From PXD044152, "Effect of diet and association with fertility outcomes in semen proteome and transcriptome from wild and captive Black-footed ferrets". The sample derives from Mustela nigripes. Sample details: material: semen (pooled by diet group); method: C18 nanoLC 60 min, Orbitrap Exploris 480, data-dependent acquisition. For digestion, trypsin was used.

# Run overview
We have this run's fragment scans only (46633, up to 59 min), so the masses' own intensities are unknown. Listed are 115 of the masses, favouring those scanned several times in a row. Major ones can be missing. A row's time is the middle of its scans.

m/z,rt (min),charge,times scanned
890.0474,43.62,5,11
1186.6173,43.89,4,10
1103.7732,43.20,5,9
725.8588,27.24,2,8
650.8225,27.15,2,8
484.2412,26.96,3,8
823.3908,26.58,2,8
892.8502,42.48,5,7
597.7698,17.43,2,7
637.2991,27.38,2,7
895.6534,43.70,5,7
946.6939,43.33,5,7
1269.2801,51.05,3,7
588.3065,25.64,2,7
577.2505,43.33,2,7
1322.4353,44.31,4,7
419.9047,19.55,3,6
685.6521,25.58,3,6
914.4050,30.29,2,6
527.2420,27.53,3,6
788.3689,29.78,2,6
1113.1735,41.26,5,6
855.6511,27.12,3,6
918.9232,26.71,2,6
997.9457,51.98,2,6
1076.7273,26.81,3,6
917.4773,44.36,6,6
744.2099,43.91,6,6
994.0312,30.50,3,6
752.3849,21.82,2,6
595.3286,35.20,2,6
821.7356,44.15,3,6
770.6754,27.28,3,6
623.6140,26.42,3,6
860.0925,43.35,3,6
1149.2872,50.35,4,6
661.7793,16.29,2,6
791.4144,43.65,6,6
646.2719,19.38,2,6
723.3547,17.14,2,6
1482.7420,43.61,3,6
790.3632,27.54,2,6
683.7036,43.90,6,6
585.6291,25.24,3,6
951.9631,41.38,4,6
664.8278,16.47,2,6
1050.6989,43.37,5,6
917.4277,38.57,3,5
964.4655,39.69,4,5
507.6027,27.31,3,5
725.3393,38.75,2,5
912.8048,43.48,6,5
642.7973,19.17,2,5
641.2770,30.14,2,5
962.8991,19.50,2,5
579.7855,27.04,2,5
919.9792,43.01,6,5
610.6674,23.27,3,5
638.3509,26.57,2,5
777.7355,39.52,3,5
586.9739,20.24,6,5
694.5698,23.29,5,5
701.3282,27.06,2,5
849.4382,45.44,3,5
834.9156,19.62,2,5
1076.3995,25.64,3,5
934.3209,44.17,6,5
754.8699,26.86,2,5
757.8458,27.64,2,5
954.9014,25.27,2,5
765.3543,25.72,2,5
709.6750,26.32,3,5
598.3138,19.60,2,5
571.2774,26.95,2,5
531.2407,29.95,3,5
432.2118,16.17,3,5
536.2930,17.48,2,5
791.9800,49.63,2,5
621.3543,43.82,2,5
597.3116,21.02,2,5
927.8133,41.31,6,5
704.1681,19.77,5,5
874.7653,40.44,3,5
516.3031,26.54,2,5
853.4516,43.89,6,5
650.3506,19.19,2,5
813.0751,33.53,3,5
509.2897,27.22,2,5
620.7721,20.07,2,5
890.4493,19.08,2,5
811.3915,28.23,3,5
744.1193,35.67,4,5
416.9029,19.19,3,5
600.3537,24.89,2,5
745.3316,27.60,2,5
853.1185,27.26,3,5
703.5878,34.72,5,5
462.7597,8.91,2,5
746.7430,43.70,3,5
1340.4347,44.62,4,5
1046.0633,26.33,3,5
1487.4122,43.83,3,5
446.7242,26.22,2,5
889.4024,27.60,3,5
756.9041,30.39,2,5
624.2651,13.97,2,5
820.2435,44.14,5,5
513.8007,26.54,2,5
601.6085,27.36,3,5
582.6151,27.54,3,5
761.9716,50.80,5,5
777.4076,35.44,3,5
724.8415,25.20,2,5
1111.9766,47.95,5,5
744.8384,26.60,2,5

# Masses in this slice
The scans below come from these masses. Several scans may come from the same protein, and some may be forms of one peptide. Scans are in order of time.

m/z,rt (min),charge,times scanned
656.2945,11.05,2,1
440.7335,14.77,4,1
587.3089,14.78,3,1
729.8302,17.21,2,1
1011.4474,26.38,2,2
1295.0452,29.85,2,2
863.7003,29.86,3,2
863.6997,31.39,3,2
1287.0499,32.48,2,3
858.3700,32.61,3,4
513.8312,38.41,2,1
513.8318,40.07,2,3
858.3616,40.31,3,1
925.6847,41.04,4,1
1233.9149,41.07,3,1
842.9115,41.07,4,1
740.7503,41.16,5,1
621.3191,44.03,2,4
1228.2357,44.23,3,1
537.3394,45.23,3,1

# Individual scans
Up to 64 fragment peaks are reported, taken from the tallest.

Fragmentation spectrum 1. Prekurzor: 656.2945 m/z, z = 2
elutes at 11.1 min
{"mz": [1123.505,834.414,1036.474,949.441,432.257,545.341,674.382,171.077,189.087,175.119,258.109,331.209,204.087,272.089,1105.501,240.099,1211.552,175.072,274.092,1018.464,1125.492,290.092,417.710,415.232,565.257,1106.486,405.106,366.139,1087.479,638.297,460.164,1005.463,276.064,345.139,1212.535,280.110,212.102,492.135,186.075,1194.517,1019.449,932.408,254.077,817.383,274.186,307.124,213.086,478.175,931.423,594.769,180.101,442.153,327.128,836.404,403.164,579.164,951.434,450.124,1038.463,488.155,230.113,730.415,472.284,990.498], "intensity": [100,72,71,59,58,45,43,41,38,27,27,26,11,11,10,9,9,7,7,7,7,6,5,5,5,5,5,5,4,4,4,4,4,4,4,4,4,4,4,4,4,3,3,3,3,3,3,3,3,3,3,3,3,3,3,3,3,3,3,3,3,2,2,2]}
Peak labels: 171.077 (b2-H2O) | 175.072 (int(SS)) | 175.119 (y1) | 189.087 (b2) | 258.109 (b3-H2O) | 274.186 (y2) | 276.064 (int(DC[Carbamidomethyl])) | 331.209 (y3) | 345.139 (b4-H2O) | 403.164 (int(C[Carbamidomethyl]EI)) | 405.106 (int(DC[Carbamidomethyl]E)) | 415.232 (y4-NH3) | 417.710 (y7(2+)) | 432.257 (y4) | 460.164 (b5-H2O) | 478.175 (b5) | 545.341 (y5) | 674.382 (y6) | 817.383 (y7-NH3) | 834.414 (y7) | 931.423 (y8-H2O) | 932.408 (y8-NH3) | 949.441 (y8) | 1018.464 (y9-H2O) | 1019.449 (y9-NH3) | 1036.474 (y9) | 1105.501 (y10-H2O) | 1106.486 (y10-NH3) | 1123.505 (y10)
Candidate: STSSDC[Carbamidomethyl]EITGVR [99%]
Source protein: Zymogen granule protein 16 homolog B (ZG16B, A0A8U0SUI6, Mustela putorius)

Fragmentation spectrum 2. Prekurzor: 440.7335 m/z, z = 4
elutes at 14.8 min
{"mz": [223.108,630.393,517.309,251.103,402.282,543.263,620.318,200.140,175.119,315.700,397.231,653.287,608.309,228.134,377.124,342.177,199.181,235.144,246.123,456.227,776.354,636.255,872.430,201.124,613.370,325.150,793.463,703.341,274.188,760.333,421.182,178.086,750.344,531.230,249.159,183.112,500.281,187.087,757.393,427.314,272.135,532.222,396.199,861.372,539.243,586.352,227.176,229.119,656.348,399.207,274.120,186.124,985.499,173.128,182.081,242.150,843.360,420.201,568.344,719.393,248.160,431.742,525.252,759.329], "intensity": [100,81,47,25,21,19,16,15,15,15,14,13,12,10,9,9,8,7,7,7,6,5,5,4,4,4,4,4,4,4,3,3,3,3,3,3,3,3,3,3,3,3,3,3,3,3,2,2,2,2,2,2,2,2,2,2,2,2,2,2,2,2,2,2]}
Peak labels: 175.119 (y1) | 199.181 (a2) | 227.176 (b2) | 272.135 (y5(2+)) | 399.207 (y3) | 456.227 (y4) | 525.252 (y5-H2O) | 543.263 (y5) | 656.348 (y6) | 703.341 (y13(2+)) | 757.393 (y7) | 872.430 (y8) | 985.499 (y9)
Candidate: LLQPGEHIDTISGSHR [90%]
Source protein: Zymogen granule protein 16 homolog B (ZG16B, A0A8U0SUI6, Mustela putorius)

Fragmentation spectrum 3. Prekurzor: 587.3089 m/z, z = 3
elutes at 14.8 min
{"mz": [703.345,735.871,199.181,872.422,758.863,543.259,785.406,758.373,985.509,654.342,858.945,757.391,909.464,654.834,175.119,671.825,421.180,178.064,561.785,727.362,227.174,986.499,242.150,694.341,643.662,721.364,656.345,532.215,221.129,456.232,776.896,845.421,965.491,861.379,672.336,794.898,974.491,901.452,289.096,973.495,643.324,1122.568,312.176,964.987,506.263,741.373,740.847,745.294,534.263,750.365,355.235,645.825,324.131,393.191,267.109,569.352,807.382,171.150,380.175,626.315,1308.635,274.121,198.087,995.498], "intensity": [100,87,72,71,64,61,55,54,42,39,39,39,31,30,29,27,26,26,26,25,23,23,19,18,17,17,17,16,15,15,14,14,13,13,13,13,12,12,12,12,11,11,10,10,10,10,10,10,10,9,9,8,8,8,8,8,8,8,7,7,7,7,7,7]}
Same neutral mass as scan 2, in a different charge state and at about the same time. Recurring here: that scan's y1, y4, y5, y6, y7, y8, y9 and y13(2+).
Peak labels: 175.119 (y1) | 199.181 (a2) | 227.174 (b2) | 242.150 (int(LQ)) | 267.109 (int(EH)) | 312.176 (y2) | 324.131 (int(GEH)) | 355.235 (b3) | 456.232 (y4) | 534.263 (int(PGEHI)) | 543.259 (y5) | 561.785 (y10(2+)) | 626.315 (y11(2+)) | 645.825 (y12-H2O(2+)) | 656.345 (y6) | 694.341 (y13-H2O(2+)) | 703.345 (y13(2+)) | 757.391 (y7) | 758.373 (b7-NH3) | 758.863 (y14-NH3(2+)) | 872.422 (y8) | 985.509 (y9) | 986.499 (b9-NH3) | 1122.568 (y10) | 1308.635 (y12)
Candidate: LLQPGEHIDTISGSHR [99%]
Source protein: Zymogen granule protein 16 homolog B (ZG16B, A0A8U0SUI6, Mustela putorius)

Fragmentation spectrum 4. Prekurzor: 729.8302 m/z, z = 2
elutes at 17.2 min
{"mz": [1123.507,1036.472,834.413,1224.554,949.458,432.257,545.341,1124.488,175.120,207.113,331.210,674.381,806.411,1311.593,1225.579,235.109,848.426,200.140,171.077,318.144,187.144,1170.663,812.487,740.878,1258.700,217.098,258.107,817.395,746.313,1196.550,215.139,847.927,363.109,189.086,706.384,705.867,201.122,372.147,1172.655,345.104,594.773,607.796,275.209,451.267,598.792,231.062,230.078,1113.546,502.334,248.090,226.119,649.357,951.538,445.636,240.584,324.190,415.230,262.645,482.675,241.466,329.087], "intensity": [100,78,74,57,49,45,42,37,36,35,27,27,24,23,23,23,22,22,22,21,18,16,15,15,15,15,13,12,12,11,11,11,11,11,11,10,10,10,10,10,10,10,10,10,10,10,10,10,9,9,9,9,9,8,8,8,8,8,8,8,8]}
Compared with scan 1, the neutral mass is about 147.07 Da heavier. Recurring here: scan 1's y1, y3, y4, y5, y6, y7, y9 and y10.
Peak labels: 171.077 (int(ST-H2O)) | 175.120 (y1) | 187.144 (int(IT-CO)) | 189.086 (int(ST)) | 207.113 (a2) | 215.139 (int(IT)) | 217.098 (b2-H2O) | 235.109 (b2) | 318.144 (b3-H2O) | 331.210 (y3) | 415.230 (y4-NH3) | 432.257 (y4) | 545.341 (y5) | 674.381 (y6) | 817.395 (y7-NH3) | 834.413 (y7) | 1036.472 (y9) | 1123.507 (y10) | 1224.554 (y11) | 1311.593 (y12)
Candidate: FSTSSDC[Carbamidomethyl]EITGVR [99%]
Source protein: Zymogen granule protein 16 homolog B (ZG16B, A0A8U0SUI6, Mustela putorius)

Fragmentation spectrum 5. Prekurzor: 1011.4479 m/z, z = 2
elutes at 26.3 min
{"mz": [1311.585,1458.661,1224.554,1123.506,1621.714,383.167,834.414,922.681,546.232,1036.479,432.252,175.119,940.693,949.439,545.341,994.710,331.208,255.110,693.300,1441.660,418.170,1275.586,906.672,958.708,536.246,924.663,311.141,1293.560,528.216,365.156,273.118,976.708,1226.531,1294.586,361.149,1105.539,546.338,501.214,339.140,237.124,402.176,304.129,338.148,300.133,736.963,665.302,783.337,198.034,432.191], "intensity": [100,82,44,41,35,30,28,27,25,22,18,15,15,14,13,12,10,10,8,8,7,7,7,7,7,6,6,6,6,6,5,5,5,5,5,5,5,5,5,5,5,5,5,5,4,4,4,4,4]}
Compared with scan 4, the neutral mass is about 563.24 Da heavier. Recurring here: that scan's y3, y4, y5, y7, y9, y10, y11 and y12.
Peak labels: 175.119 (y1) | 273.118 (int(GGGT)) | 300.133 (b5) | 311.141 (int(YF)) | 331.208 (y3) | 383.167 (b6-H2O) | 432.252 (y4) | 545.341 (y5) | 546.232 (b7-H2O) | 693.300 (b8-H2O) | 834.414 (y7) | 949.439 (y8) | 1036.479 (y9) | 1123.506 (y10) | 1224.554 (y11) | 1293.560 (y12-H2O) | 1311.585 (y12) | 1458.661 (y13) | 1621.714 (y14)
Candidate: GAGGGTYFSTSSDC[Carbamidomethyl]EITGVR [99%]
Source protein: Zymogen granule protein 16 homolog B (ZG16B, A0A8U0SUI6, Mustela putorius)

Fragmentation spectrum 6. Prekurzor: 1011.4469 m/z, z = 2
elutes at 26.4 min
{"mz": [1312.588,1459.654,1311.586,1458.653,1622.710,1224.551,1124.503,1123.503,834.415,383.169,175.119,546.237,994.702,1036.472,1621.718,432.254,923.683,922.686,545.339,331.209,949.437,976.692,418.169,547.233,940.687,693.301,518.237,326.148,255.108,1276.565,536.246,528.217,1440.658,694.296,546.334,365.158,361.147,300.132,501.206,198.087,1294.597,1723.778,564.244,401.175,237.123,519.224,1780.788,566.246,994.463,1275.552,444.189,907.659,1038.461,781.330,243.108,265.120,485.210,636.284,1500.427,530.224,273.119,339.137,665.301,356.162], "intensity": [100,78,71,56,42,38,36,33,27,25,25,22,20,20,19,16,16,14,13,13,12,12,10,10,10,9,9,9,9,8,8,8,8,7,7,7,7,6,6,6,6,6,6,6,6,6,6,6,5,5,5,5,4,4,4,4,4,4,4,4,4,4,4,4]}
The same precursor as scan 5 and at about the same time. Shared peaks include that scan's y7, y8, y9, y10, y11, y12, y13 and y14.
Peak labels: 175.119 (y1) | 237.123 (int(TY-CO)) | 243.108 (b4) | 265.120 (int(TY)) | 273.119 (int(GGGT)) | 300.132 (b5) | 331.209 (y3) | 383.169 (b6-H2O) | 401.175 (b6) | 432.254 (y4) | 536.246 (a7) | 545.339 (y5) | 546.237 (b7-H2O) | 564.244 (b7) | 693.301 (b8-H2O) | 834.415 (y7) | 949.437 (y8) | 1036.472 (y9) | 1123.503 (y10) | 1124.503 (y10+i) | 1224.551 (y11) | 1311.586 (y12) | 1312.588 (y12+i) | 1440.658 (y13-H2O) | 1458.653 (y13) | 1459.654 (y13+i) | 1621.718 (y14)
Candidate: GAGGGTYFSTSSDC[Carbamidomethyl]EITGVR [99%]
Source protein: Zymogen granule protein 16 homolog B (ZG16B, A0A8U0SUI6, Mustela putorius)

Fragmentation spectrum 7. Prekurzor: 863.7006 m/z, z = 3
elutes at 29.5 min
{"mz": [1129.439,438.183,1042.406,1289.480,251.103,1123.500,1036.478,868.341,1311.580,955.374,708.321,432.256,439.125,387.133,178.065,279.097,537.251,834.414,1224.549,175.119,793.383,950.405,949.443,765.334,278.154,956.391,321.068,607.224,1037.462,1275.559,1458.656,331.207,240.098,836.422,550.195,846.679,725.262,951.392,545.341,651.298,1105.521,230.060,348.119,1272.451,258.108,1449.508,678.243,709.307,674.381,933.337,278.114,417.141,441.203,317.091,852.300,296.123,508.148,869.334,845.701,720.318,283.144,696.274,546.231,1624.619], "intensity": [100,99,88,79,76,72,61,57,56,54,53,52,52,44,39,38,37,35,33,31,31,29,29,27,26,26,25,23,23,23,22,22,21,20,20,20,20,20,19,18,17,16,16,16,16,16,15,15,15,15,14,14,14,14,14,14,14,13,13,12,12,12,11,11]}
Against scan 5, the neutral mass is about 567.20 Da heavier. Shared peaks include that scan's y5, y7, y8, y9, y10, y11, y12 and y13.
Peak labels: 175.119 (y1) | 240.098 (b2-H2O) | 258.108 (b2) | 331.207 (y3) | 387.133 (b3-H2O) | 432.256 (y4) | 545.341 (y5) | 550.195 (b4-H2O) | 607.224 (b5-H2O) | 674.381 (y6) | 678.243 (b6-H2O) | 696.274 (b6) | 834.414 (y7) | 949.443 (y8) | 1036.478 (y9) | 1123.500 (y10) | 1224.549 (y11) | 1311.580 (y12) | 1458.656 (y13)
Candidate: EQM[Oxidation]YGAGGGTYFSTSSDC[Carbamidomethyl]EITGVR [99%]
Source protein: Zymogen granule protein 16 homolog B (ZG16B, A0A8U0SUI6, Mustela putorius)

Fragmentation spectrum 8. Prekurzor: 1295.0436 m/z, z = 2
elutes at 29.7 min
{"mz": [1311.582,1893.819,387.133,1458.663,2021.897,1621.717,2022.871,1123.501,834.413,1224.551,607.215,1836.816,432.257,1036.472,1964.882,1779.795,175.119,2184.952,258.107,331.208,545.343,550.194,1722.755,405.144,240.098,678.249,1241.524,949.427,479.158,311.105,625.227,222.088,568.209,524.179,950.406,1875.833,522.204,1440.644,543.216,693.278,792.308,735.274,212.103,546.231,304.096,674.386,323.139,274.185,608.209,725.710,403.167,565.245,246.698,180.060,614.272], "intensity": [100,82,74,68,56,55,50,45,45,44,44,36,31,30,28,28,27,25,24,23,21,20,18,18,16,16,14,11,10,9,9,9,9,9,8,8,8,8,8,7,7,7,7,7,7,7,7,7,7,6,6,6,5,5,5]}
Same neutral mass as scan 7, in a different charge state and at about the same time. Shared peaks include that scan's y6, y7, y8, y9, y10, y11, y12 and y13.
Peak labels: 175.119 (y1) | 240.098 (b2-H2O) | 258.107 (b2) | 274.185 (y2) | 311.105 (int(M[Oxidation]Y)) | 331.208 (y3) | 387.133 (b3-H2O) | 403.167 (int(C[Carbamidomethyl]EI)) | 405.144 (b3) | 432.257 (y4) | 545.343 (y5) | 550.194 (b4-H2O) | 568.209 (b4) | 607.215 (b5-H2O) | 608.209 (b5-NH3) | 625.227 (b5) | 674.386 (y6) | 678.249 (b6-H2O) | 735.274 (b7-H2O) | 792.308 (b8-H2O) | 834.413 (y7) | 949.427 (y8) | 1036.472 (y9) | 1123.501 (y10) | 1224.551 (y11) | 1311.582 (y12) | 1440.644 (y13-H2O) | 1458.663 (y13) | 1621.717 (y14) | 1722.755 (y15) | 1779.795 (y16) | 1836.816 (y17) | 1875.833 (y18-H2O) | 1893.819 (y18) | 1964.882 (y19) | 2021.897 (y20) | 2184.952 (y21)
Candidate: EQM[Oxidation]YGAGGGTYFSTSSDC[Carbamidomethyl]EITGVR [99%]
Source protein: Zymogen granule protein 16 homolog B (ZG16B, A0A8U0SUI6, Mustela putorius)

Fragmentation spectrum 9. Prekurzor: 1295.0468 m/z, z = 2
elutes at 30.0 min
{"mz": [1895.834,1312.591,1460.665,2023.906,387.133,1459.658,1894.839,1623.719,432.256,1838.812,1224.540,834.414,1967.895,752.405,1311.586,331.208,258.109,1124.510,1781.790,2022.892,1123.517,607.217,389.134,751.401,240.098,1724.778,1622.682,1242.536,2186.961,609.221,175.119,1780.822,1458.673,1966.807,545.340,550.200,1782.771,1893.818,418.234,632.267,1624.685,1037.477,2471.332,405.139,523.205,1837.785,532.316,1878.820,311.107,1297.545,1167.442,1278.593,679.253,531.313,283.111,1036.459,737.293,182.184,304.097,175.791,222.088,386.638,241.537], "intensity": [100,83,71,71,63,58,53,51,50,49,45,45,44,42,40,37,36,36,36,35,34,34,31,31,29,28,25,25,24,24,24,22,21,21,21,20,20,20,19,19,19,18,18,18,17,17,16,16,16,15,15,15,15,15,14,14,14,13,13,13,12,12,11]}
Same neutral mass as scan 7, at another charge and at about the same time. Recurring here: scan 7's y4, y5, y7, y9, y10, y11, y12 and y13.
Peak labels: 175.119 (y1) | 240.098 (b2-H2O) | 258.109 (b2) | 331.208 (y3) | 387.133 (b3-H2O) | 405.139 (b3) | 432.256 (y4) | 545.340 (y5) | 550.200 (b4-H2O) | 607.217 (b5-H2O) | 632.267 (b6-CH4SO) | 834.414 (y7) | 1036.459 (y9) | 1123.517 (y10) | 1124.510 (y10+i) | 1224.540 (y11) | 1311.586 (y12) | 1458.673 (y13) | 1893.818 (y18)
Candidate: EQM[Oxidation]YGAGGGTYFSTSSDC[Carbamidomethyl]EITGVR [99%]
Source protein: Zymogen granule protein 16 homolog B (ZG16B, A0A8U0SUI6, Mustela putorius)

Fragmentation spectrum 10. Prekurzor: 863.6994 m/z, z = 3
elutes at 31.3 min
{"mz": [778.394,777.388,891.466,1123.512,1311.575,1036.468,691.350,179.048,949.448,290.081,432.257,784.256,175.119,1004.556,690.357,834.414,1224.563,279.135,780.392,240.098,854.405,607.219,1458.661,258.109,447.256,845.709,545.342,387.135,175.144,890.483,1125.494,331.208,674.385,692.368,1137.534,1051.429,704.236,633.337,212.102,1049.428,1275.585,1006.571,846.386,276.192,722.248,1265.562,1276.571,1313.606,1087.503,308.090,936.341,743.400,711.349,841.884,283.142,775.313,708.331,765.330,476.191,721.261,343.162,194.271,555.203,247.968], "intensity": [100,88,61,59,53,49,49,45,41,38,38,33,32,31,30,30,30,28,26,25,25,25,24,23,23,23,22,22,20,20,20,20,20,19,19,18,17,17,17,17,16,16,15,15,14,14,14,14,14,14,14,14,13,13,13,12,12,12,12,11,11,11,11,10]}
The same neutral mass as scan 9, at another charge. Recurring here: that scan's y4, y5, y7, y9, y10, y11, y12 and y13.
Peak labels: 175.119 (y1) | 240.098 (b2-H2O) | 258.109 (b2) | 331.208 (y3) | 387.135 (b3-H2O) | 432.257 (y4) | 545.342 (y5) | 607.219 (b5-H2O) | 674.385 (y6) | 834.414 (y7) | 949.448 (y8) | 1036.468 (y9) | 1123.512 (y10) | 1224.563 (y11) | 1311.575 (y12) | 1458.661 (y13)
Candidate: EQM[Oxidation]YGAGGGTYFSTSSDC[Carbamidomethyl]EITGVR [99%]
Source protein: Zymogen granule protein 16 homolog B (ZG16B, A0A8U0SUI6, Mustela putorius)

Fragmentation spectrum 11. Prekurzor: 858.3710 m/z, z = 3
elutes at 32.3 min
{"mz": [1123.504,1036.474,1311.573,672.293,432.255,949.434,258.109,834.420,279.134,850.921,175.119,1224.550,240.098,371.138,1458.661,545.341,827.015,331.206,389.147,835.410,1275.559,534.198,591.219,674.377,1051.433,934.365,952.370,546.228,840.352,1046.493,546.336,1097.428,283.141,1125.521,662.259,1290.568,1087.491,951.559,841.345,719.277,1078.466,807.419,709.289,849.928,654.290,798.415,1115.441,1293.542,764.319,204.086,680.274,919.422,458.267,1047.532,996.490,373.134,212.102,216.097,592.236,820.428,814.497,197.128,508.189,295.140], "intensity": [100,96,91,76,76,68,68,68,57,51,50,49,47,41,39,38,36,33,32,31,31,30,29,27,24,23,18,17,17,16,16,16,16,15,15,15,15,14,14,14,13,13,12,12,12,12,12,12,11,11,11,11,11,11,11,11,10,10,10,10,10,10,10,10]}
Against scan 8, the neutral mass is about 15.98 Da lighter. Recurring here: scan 8's y6, y7, y8, y9, y10, y11, y12 and y13.
Peak labels: 175.119 (y1) | 216.097 (int(GGT)) | 240.098 (b2-H2O) | 258.109 (b2) | 331.206 (y3) | 371.138 (b3-H2O) | 389.147 (b3) | 432.255 (y4) | 534.198 (b4-H2O) | 545.341 (y5) | 591.219 (b5-H2O) | 662.259 (b6-H2O) | 674.377 (y6) | 680.274 (b6) | 719.277 (b7-H2O) | 834.420 (y7) | 934.365 (b10-H2O) | 949.434 (y8) | 952.370 (b10) | 1036.474 (y9) | 1097.428 (b11-H2O) | 1115.441 (b11) | 1123.504 (y10) | 1224.550 (y11) | 1311.573 (y12) | 1458.661 (y13)
Candidate: EQMYGAGGGTYFSTSSDC[Carbamidomethyl]EITGVR [99%]
Source protein: Zymogen granule protein 16 homolog B (ZG16B, A0A8U0SUI6, Mustela putorius)

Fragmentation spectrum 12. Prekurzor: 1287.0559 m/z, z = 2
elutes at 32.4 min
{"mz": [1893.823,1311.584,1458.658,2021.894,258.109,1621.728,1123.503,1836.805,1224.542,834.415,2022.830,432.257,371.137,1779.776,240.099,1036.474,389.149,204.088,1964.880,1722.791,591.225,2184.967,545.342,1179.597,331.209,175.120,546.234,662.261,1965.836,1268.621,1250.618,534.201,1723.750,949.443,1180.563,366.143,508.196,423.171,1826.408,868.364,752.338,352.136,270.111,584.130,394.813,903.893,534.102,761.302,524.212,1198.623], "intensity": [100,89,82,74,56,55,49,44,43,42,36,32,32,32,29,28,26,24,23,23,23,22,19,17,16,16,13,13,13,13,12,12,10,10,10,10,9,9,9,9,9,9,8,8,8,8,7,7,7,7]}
Same neutral mass as scan 11, in a different charge state and at about the same time. Shared peaks include scan 11's y5, y7, y8, y9, y10, y11, y12 and y13.
Peak labels: 175.120 (y1) | 240.099 (b2-H2O) | 258.109 (b2) | 331.209 (y3) | 352.136 (int(MYG)) | 371.137 (b3-H2O) | 389.149 (b3) | 423.171 (int(QMY)) | 432.257 (y4) | 534.201 (b4-H2O) | 545.342 (y5) | 591.225 (b5-H2O) | 662.261 (b6-H2O) | 834.415 (y7) | 949.443 (y8) | 1036.474 (y9) | 1123.503 (y10) | 1224.542 (y11) | 1311.584 (y12) | 1458.658 (y13) | 1621.728 (y14) | 1779.776 (y16) | 1836.805 (y17) | 1893.823 (y18) | 1964.880 (y19) | 2021.894 (y20) | 2184.967 (y21)
Candidate: EQMYGAGGGTYFSTSSDC[Carbamidomethyl]EITGVR [99%]
Source protein: Zymogen granule protein 16 homolog B (ZG16B, A0A8U0SUI6, Mustela putorius)

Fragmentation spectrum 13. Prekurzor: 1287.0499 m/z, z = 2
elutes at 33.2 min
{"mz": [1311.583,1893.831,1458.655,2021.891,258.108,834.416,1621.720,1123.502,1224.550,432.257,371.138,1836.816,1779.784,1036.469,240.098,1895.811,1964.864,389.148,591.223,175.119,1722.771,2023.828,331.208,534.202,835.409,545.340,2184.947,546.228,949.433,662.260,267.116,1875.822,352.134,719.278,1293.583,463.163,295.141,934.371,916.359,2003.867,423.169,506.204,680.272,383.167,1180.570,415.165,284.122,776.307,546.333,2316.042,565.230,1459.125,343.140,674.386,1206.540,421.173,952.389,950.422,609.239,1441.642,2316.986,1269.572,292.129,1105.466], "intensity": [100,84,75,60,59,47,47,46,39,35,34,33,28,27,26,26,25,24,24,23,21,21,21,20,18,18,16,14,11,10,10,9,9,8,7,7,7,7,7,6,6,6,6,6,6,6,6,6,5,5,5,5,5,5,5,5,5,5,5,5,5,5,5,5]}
The same neutral mass as scan 11, at another charge. Recurring here: that scan's y6, y7, y8, y9, y10, y11, y12 and y13.
Peak labels: 175.119 (y1) | 240.098 (b2-H2O) | 258.108 (b2) | 292.129 (int(YGA)) | 331.208 (y3) | 352.134 (int(MYG)) | 371.138 (b3-H2O) | 389.148 (b3) | 423.169 (int(QMY)) | 432.257 (y4) | 534.202 (b4-H2O) | 545.340 (y5) | 591.223 (b5-H2O) | 609.239 (b5) | 662.260 (b6-H2O) | 674.386 (y6) | 680.272 (b6) | 719.278 (b7-H2O) | 776.307 (b8-H2O) | 834.416 (y7) | 934.371 (b10-H2O) | 949.433 (y8) | 952.389 (b10) | 1036.469 (y9) | 1123.502 (y10) | 1206.540 (y11-H2O) | 1224.550 (y11) | 1293.583 (y12-H2O) | 1311.583 (y12) | 1441.642 (y13-NH3) | 1458.655 (y13) | 1621.720 (y14) | 1722.771 (y15) | 1779.784 (y16) | 1836.816 (y17) | 1875.822 (y18-H2O) | 1893.831 (y18) | 1964.864 (y19) | 2003.867 (y20-H2O) | 2021.891 (y20) | 2184.947 (y21)
Candidate: EQMYGAGGGTYFSTSSDC[Carbamidomethyl]EITGVR [99%]
Source protein: Zymogen granule protein 16 homolog B (ZG16B, A0A8U0SUI6, Mustela putorius)

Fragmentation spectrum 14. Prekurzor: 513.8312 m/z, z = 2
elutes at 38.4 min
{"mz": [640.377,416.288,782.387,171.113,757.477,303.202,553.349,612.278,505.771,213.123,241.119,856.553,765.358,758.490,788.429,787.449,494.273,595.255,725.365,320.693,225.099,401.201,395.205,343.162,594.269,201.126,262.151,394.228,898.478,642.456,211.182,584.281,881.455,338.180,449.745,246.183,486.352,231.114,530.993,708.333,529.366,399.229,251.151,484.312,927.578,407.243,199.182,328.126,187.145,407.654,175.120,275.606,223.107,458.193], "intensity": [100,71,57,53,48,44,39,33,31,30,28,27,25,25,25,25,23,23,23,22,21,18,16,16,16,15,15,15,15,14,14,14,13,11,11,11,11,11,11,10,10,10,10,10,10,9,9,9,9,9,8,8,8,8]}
Peak labels: 171.113 (b2) | 246.183 (y2) | 416.288 (y4) | 529.366 (y5) | 642.456 (y6) | 757.477 (y7) | 856.553 (y8) | 927.578 (y9)
Candidate: VAVDLIGLVK [99%]
Source protein: Zymogen granule protein 16 homolog B (ZG16B, A0A8U0SUI6, Mustela putorius)

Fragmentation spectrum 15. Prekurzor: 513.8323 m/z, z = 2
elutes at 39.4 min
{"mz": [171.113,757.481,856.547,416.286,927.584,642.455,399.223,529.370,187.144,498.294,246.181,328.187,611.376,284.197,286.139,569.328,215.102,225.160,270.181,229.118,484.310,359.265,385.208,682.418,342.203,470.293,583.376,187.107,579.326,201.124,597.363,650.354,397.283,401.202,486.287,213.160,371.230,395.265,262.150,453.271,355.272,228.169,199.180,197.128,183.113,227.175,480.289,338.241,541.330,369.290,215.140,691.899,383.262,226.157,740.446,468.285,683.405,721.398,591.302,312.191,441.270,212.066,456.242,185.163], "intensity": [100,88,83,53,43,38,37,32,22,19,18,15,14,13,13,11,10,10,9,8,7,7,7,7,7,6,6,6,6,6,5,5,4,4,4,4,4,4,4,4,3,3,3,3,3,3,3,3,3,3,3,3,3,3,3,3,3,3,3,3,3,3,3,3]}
Same precursor as scan 14. Recurring here: scan 14's b2, y2, y4, y5, y6, y7, y8 and y9.
Peak labels: 171.113 (b2) | 185.163 (int(LV-CO)) | 187.107 (int(VD-CO)) | 199.180 (int(LI-CO)) | 201.124 (int(DL-CO)) | 213.160 (int(LV)) | 215.102 (int(VD)) | 227.175 (int(LI)) | 228.169 (y2-H2O) | 229.118 (int(DL)) | 246.181 (y2) | 270.181 (b3) | 284.197 (int(LIG)) | 286.139 (int(AVD)) | 328.187 (int(VDL)) | 342.203 (int(DLI)) | 359.265 (y3) | 383.262 (int(IGLV)) | 385.208 (b4) | 397.283 (int(LIGL)) | 399.223 (int(AVDL)) | 416.286 (y4) | 441.270 (int(VDLI)) | 498.294 (b5) | 529.370 (y5) | 611.376 (b6) | 642.455 (y6) | 757.481 (y7) | 856.547 (y8) | 927.584 (y9)
Candidate: VAVDLIGLVK [99%]
Source protein: Zymogen granule protein 16 homolog B (ZG16B, A0A8U0SUI6, Mustela putorius)

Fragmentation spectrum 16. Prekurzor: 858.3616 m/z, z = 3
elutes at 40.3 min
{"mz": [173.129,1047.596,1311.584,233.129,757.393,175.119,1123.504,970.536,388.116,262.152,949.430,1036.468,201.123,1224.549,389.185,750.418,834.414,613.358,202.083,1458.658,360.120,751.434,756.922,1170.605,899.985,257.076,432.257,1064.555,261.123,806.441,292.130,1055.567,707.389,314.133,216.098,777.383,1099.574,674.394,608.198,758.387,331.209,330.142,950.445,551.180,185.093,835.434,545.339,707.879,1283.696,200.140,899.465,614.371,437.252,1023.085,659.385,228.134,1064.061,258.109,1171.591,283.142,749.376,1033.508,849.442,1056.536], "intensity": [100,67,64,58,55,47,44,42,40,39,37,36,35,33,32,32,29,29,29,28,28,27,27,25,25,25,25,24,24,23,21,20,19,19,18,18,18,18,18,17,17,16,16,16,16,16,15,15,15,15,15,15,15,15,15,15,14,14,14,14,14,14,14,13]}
The same neutral mass as scan 13, at another charge, but 7 min later. Shared peaks include scan 13's y4, y5, y7, y9, y10, y11, y12 and y13.
Peak labels: 175.119 (y1) | 216.098 (int(GGT)) | 258.109 (b2) | 292.130 (int(YGA)) | 331.209 (y3) | 432.257 (y4) | 545.339 (y5) | 834.414 (y7) | 1036.468 (y9) | 1123.504 (y10) | 1224.549 (y11) | 1311.584 (y12) | 1458.658 (y13)
Candidate: EQMYGAGGGTYFSTSSDC[Carbamidomethyl]EITGVR [90%]
Source protein: Zymogen granule protein 16 homolog B (ZG16B, A0A8U0SUI6, Mustela putorius)

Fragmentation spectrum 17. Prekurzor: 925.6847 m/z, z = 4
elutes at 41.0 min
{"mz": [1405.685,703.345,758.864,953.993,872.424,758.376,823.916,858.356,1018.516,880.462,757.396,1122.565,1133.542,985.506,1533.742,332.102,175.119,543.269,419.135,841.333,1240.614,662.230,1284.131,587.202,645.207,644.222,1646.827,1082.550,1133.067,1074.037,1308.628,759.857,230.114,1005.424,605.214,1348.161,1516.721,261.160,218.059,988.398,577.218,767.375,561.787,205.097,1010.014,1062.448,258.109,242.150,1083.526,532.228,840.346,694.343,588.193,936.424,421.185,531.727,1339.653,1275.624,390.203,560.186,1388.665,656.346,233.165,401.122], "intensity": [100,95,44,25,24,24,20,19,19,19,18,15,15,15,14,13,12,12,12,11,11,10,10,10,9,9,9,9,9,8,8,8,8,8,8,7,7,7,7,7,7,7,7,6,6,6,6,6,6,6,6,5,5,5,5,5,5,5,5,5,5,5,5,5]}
Against scan 2, the neutral mass is about 1939.80 Da heavier. The peaks in common include that scan's y1, y5, y6, y7, y8, y9 and y13(2+).
Peak labels: 175.119 (y1) | 205.097 (int(FG)) | 218.059 (b2) | 230.114 (int(TQ)) | 233.165 (int(FL-CO)) | 242.150 (int(LQ)) | 258.109 (int(QE)) | 261.160 (int(FL)) | 332.102 (b3) | 390.203 (int(EFL)) | 401.122 (b4-H2O) | 419.135 (b4) | 421.185 (int(PGEH)) | 543.269 (y5) | 561.787 (y10(2+)) | 577.218 (a5) | 587.202 (b5-H2O) | 588.193 (b5-NH3) | 605.214 (b5) | 644.222 (b6-H2O) | 645.207 (b6-NH3) | 656.346 (y6) | 662.230 (b6) | 694.343 (y13-H2O(2+)) | 703.345 (y13(2+)) | 757.396 (y7) | 758.376 (y14-H2O(2+)) | 758.864 (y14-NH3(2+)) | 767.375 (y14(2+)) | 823.916 (y15(2+)) | 840.346 (b8-H2O) | 841.333 (b8-NH3) | 858.356 (b8) | 872.424 (y8) | 880.462 (y16(2+)) | 953.993 (y17(2+)) | 985.506 (y9) | 988.398 (b9-NH3) | 1005.424 (b9) | 1018.516 (y18(2+)) | 1062.448 (b10) | 1074.037 (y19-NH3(2+)) | 1082.550 (y19(2+)) | 1122.565 (y10) | 1133.067 (y20(2+)) | 1240.614 (y23(2+)) | 1275.624 (y24-NH3(2+)) | 1284.131 (y24(2+)) | 1308.628 (y12) | 1339.653 (y26-NH3(2+)) | 1348.161 (y26(2+)) | 1388.665 (y13-NH3) | 1405.685 (y13) | 1516.721 (y14-NH3) | 1533.742 (y14) | 1646.827 (y15)
Candidate: C[Carbamidomethyl]GNSWGPVFGASGGTTQEFLLQPGEHIDTISGSHR [99%]
Source protein: Zymogen granule protein 16 homolog B (ZG16B, A0A8U0SUI6, Mustela putorius)

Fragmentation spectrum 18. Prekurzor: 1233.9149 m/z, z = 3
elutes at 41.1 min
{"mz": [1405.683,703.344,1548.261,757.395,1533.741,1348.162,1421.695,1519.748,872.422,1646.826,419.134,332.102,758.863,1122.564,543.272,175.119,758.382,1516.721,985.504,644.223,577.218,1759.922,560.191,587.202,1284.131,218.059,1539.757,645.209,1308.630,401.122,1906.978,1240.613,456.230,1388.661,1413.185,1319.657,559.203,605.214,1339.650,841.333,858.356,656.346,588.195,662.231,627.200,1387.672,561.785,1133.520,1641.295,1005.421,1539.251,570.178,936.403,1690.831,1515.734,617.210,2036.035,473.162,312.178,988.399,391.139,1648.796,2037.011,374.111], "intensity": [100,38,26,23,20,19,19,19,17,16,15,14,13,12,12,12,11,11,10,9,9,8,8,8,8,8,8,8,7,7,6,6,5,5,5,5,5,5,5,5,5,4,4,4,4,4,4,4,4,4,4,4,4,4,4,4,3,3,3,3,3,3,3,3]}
The same neutral mass as scan 17, in a different charge state and at about the same time. Recurring here: scan 17's y12, y13, y13(2+), y14, y15, y23(2+), y24(2+) and y26(2+).
Peak labels: 175.119 (y1) | 218.059 (b2) | 312.178 (y2) | 332.102 (b3) | 391.139 (a4) | 401.122 (b4-H2O) | 419.134 (b4) | 456.230 (y4) | 561.785 (y10(2+)) | 577.218 (a5) | 587.202 (b5-H2O) | 605.214 (b5) | 644.223 (b6-H2O) | 645.209 (b6-NH3) | 656.346 (y6) | 662.231 (b6) | 703.344 (y13(2+)) | 757.395 (y7) | 758.863 (y14-NH3(2+)) | 841.333 (b8-NH3) | 858.356 (b8) | 872.422 (y8) | 985.504 (y9) | 988.399 (b9-NH3) | 1005.421 (b9) | 1122.564 (y10) | 1240.613 (y23(2+)) | 1284.131 (y24(2+)) | 1308.630 (y12) | 1319.657 (y25(2+)) | 1339.650 (y26-NH3(2+)) | 1348.162 (y26(2+)) | 1387.672 (y13-H2O) | 1388.661 (y13-NH3) | 1405.683 (y13) | 1413.185 (y27-NH3(2+)) | 1421.695 (y27(2+)) | 1515.734 (y14-H2O) | 1516.721 (y14-NH3) | 1519.748 (y29(2+)) | 1533.741 (y14) | 1539.251 (y30-H2O(2+)) | 1539.757 (y30-NH3(2+)) | 1548.261 (y30(2+)) | 1641.295 (y31(2+)) | 1646.826 (y15) | 1759.922 (y16) | 1906.978 (y17) | 2036.035 (y18)
Candidate: C[Carbamidomethyl]GNSWGPVFGASGGTTQEFLLQPGEHIDTISGSHR [99%]
Source protein: Zymogen granule protein 16 homolog B (ZG16B, A0A8U0SUI6, Mustela putorius)

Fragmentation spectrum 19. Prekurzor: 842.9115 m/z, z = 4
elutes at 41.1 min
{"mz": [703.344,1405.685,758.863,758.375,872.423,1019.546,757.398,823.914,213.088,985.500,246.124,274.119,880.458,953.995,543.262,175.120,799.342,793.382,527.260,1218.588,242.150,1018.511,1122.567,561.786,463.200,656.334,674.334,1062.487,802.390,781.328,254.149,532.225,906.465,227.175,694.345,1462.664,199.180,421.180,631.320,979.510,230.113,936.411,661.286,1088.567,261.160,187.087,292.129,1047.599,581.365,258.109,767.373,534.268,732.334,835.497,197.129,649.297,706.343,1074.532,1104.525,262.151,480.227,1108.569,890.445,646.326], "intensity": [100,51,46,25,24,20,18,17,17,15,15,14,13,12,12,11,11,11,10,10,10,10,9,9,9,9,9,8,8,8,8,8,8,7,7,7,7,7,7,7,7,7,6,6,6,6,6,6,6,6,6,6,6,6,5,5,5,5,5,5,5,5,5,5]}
Compared with scan 17, the neutral mass is about 331.09 Da lighter. The peaks in common include that scan's y10(2+), y13, y13(2+), y14(2+), y15(2+), y16(2+), y17(2+) and y18(2+). Moved by the same mass: scan 17's b5 to 274.119 (b2 here), b8 to 527.260 (b5 here), b9 to 674.334 (b6 here).
Peak labels: 175.120 (y1) | 197.129 (int(PV)) | 199.180 (int(LL-CO)) | 227.175 (int(LL)) | 230.113 (int(TQ)) | 242.150 (int(LQ)) | 246.124 (a2) | 254.149 (int(GPV)) | 258.109 (int(QE)) | 261.160 (int(FL)) | 274.119 (b2) | 421.180 (int(PGEH)) | 527.260 (b5) | 534.268 (int(PGEHI)) | 543.262 (y5) | 561.786 (y10(2+)) | 649.297 (int(PGEHID)) | 674.334 (b6) | 694.345 (y13-H2O(2+)) | 703.344 (y13(2+)) | 757.398 (y7) | 758.375 (y14-H2O(2+)) | 758.863 (y14-NH3(2+)) | 767.373 (y14(2+)) | 802.390 (b8) | 823.914 (y15(2+)) | 872.423 (y8) | 880.458 (y16(2+)) | 953.995 (y17(2+)) | 985.500 (y9) | 1018.511 (y18(2+)) | 1104.525 (b12) | 1122.567 (y10) | 1405.685 (y13) | 1462.664 (b15)
Candidate: SWGPVFGASGGTTQEFLLQPGEHIDTISGSHR [99%]
Source protein: Zymogen granule protein 16 homolog B (ZG16B, A0A8U0SUI6, Mustela putorius)

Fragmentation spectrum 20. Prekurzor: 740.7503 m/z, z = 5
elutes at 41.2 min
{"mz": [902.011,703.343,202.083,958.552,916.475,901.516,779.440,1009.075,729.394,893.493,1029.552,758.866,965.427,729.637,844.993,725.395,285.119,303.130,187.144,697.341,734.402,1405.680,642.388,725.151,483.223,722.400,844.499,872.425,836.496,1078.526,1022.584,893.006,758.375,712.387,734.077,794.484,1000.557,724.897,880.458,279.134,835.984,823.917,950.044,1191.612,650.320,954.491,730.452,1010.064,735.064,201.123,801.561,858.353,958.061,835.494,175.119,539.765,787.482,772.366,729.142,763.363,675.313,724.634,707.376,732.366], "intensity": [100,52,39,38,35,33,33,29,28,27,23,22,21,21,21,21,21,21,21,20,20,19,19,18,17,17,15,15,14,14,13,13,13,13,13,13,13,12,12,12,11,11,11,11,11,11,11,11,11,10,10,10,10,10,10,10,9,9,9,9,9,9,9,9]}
Same neutral mass as scan 17, in a different charge state and at about the same time. Shared peaks include scan 17's b8, y1, y8, y13, y13(2+), y15(2+) and y16(2+).
Peak labels: 175.119 (y1) | 697.341 (y33(5+)) | 703.343 (y13(2+)) | 758.375 (y14-H2O(2+)) | 758.866 (y14-NH3(2+)) | 823.917 (y15(2+)) | 858.353 (b8) | 872.425 (y8) | 880.458 (y16(2+)) | 1405.680 (y13)
Candidate: C[Carbamidomethyl]GNSWGPVFGASGGTTQEFLLQPGEHIDTISGSHR [60%]
Source protein: Zymogen granule protein 16 homolog B (ZG16B, A0A8U0SUI6, Mustela putorius), if the peptide is right

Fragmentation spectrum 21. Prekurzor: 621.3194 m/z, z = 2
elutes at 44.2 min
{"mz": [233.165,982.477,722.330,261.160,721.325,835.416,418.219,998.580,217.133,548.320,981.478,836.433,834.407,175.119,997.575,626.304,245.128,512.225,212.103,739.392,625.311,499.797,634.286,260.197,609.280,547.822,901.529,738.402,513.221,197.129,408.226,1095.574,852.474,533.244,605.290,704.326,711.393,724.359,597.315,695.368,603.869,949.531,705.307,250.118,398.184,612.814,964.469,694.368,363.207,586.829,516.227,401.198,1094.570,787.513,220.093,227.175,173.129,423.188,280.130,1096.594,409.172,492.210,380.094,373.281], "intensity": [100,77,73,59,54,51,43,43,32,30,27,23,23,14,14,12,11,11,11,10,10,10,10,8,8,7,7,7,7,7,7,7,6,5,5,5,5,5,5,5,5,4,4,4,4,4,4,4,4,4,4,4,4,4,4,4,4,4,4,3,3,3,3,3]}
Peak labels: 175.119 (y1) | 233.165 (a2) | 261.160 (b2) | 401.198 (y3-NH3) | 408.226 (b3) | 418.219 (y3) | 533.244 (y4) | 634.286 (y5) | 721.325 (y6) | 834.407 (y7) | 981.478 (y8) | 1094.570 (y9)
Candidate: FLFISTDWGR [99%]
Source protein: Zymogen granule protein 16 homolog B (ZG16B, A0A8U0SUI6, Mustela putorius)

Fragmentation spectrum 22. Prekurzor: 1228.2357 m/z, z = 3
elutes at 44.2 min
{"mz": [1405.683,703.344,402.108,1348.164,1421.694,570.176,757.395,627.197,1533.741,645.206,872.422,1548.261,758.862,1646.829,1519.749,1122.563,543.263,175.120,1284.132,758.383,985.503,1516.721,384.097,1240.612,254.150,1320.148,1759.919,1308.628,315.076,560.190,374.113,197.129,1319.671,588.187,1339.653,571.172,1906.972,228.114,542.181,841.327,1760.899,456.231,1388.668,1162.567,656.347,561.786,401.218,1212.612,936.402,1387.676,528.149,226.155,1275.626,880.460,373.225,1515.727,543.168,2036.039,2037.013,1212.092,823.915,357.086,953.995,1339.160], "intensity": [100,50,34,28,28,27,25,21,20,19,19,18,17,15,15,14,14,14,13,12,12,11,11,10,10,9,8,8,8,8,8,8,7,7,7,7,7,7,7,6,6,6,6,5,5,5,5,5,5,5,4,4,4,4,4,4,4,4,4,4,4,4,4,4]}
Compared with scan 17, the neutral mass is about 17.02 Da lighter. The peaks in common include that scan's y14, y15, y15(2+), y16(2+), y17(2+), y23(2+), y24(2+) and y26(2+). Shifted by that mass: that scan's b3 to 315.076, b4 to 402.108, b5 to 588.187, b6 to 645.206, b8 to 841.327.
Peak labels: 175.120 (y1) | 197.129 (int(PV)) | 254.150 (int(GPV)) | 315.076 (b3) | 374.113 (a4) | 384.097 (b4-H2O) | 401.218 (int(GPVF)) | 402.108 (b4) | 456.231 (y4) | 543.263 (y5) | 560.190 (a5) | 561.786 (y10(2+)) | 570.176 (b5-H2O) | 588.187 (b5) | 627.197 (b6-H2O) | 645.206 (b6) | 656.347 (y6) | 703.344 (y13(2+)) | 757.395 (y7) | 758.862 (y14-NH3(2+)) | 823.915 (y15(2+)) | 841.327 (b8) | 872.422 (y8) | 880.460 (y16(2+)) | 953.995 (y17(2+)) | 985.503 (y9) | 1122.563 (y10) | 1212.092 (y22(2+)) | 1240.612 (y23(2+)) | 1284.132 (y24(2+)) | 1308.628 (y12) | 1339.160 (y26-H2O(2+)) | 1339.653 (y26-NH3(2+)) | 1348.164 (y26(2+)) | 1387.676 (y13-H2O) | 1388.668 (y13-H2O+i) | 1405.683 (y13) | 1421.694 (y27(2+)) | 1515.727 (y14-H2O) | 1516.721 (y14-NH3) | 1519.749 (y29(2+)) | 1533.741 (y14) | 1548.261 (y30(2+)) | 1646.829 (y15) | 1759.919 (y16) | 1906.972 (y17)
Candidate: C[Pyro-carbamidomethyl]GNSWGPVFGASGGTTQEFLLQPGEHIDTISGSHR [70%]
Source protein: Zymogen granule protein 16 homolog B (ZG16B, A0A8U0SUI6, Mustela putorius), if the peptide is right

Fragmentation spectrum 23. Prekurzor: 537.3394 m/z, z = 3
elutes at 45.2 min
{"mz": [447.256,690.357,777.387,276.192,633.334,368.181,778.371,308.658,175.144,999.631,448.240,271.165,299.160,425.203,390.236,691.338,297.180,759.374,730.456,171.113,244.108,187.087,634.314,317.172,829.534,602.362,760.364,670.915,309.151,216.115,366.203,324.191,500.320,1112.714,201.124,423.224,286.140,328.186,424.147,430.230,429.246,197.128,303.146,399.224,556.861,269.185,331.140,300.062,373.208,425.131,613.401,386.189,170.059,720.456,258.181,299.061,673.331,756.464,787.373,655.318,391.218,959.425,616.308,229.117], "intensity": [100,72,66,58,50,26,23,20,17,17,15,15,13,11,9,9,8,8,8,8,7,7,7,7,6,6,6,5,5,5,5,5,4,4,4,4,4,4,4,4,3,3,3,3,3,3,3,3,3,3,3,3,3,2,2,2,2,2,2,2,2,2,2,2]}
Against scan 15, the neutral mass is about 583.35 Da heavier. Shared peaks include that scan's b2. Moved by the same mass: scan 15's y4 to 999.631 (y9 here), y5 to 1112.714 (y10 here).
Peak labels: 171.113 (b2) | 500.320 (y9(2+)) | 556.861 (y10(2+)) | 602.362 (y5) | 613.401 (y11(2+)) | 670.915 (y12(2+)) | 720.456 (y13(2+)) | 730.456 (y6) | 999.631 (y9) | 1112.714 (y10)
Candidate: VAVDLIGLVKSIQVR [90%]
Source protein: Zymogen granule protein 16 homolog B (ZG16B, A0A8U0SUI6, Mustela putorius)

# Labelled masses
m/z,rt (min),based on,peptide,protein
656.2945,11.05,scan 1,STSSDC[Carbamidomethyl]EITGVR,ZG16B
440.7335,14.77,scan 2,LLQPGEHIDTISGSHR,ZG16B
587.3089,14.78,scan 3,LLQPGEHIDTISGSHR,ZG16B
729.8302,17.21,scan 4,FSTSSDC[Carbamidomethyl]EITGVR,ZG16B
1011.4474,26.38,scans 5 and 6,GAGGGTYFSTSSDC[Carbamidomethyl]EITGVR,ZG16B
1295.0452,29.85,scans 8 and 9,EQM[Oxidation]YGAGGGTYFSTSSDC[Carbamidomethyl]EITGVR,ZG16B
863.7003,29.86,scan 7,EQM[Oxidation]YGAGGGTYFSTSSDC[Carbamidomethyl]EITGVR,ZG16B
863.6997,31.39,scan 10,EQM[Oxidation]YGAGGGTYFSTSSDC[Carbamidomethyl]EITGVR,ZG16B
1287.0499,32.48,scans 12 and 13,EQMYGAGGGTYFSTSSDC[Carbamidomethyl]EITGVR,ZG16B
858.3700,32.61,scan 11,EQMYGAGGGTYFSTSSDC[Carbamidomethyl]EITGVR,ZG16B
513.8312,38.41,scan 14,VAVDLIGLVK,ZG16B
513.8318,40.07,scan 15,VAVDLIGLVK,ZG16B
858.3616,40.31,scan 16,EQMYGAGGGTYFSTSSDC[Carbamidomethyl]EITGVR,ZG16B
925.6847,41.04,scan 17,C[Carbamidomethyl]GNSWGPVFGASGGTTQEFLLQPGEHIDTISGSHR,ZG16B
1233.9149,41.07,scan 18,C[Carbamidomethyl]GNSWGPVFGASGGTTQEFLLQPGEHIDTISGSHR,ZG16B
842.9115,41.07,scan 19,SWGPVFGASGGTTQEFLLQPGEHIDTISGSHR,ZG16B
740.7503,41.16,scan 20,C[Carbamidomethyl]GNSWGPVFGASGGTTQEFLLQPGEHIDTISGSHR (uncertain),"ZG16B, if the peptide is right"
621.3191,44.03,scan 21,FLFISTDWGR,ZG16B
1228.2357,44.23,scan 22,C[Pyro-carbamidomethyl]GNSWGPVFGASGGTTQEFLLQPGEHIDTISGSHR (uncertain),"ZG16B, if the peptide is right"
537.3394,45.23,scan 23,VAVDLIGLVKSIQVR,ZG16B

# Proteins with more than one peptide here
- Scans 1, 2, 3, 4, 5, 6, 7, 8, 9, 10, 11, 12, 13, 14, 15, 16, 17, 18, 19, 21 and 23: 10 peptides of Zymogen granule protein 16 homolog B (ZG16B, A0A8U0SUI6, Mustela putorius). These scans cover residues 18-91 and 96-105 of its 167 residues. Scans 20 and 22 may belong here too.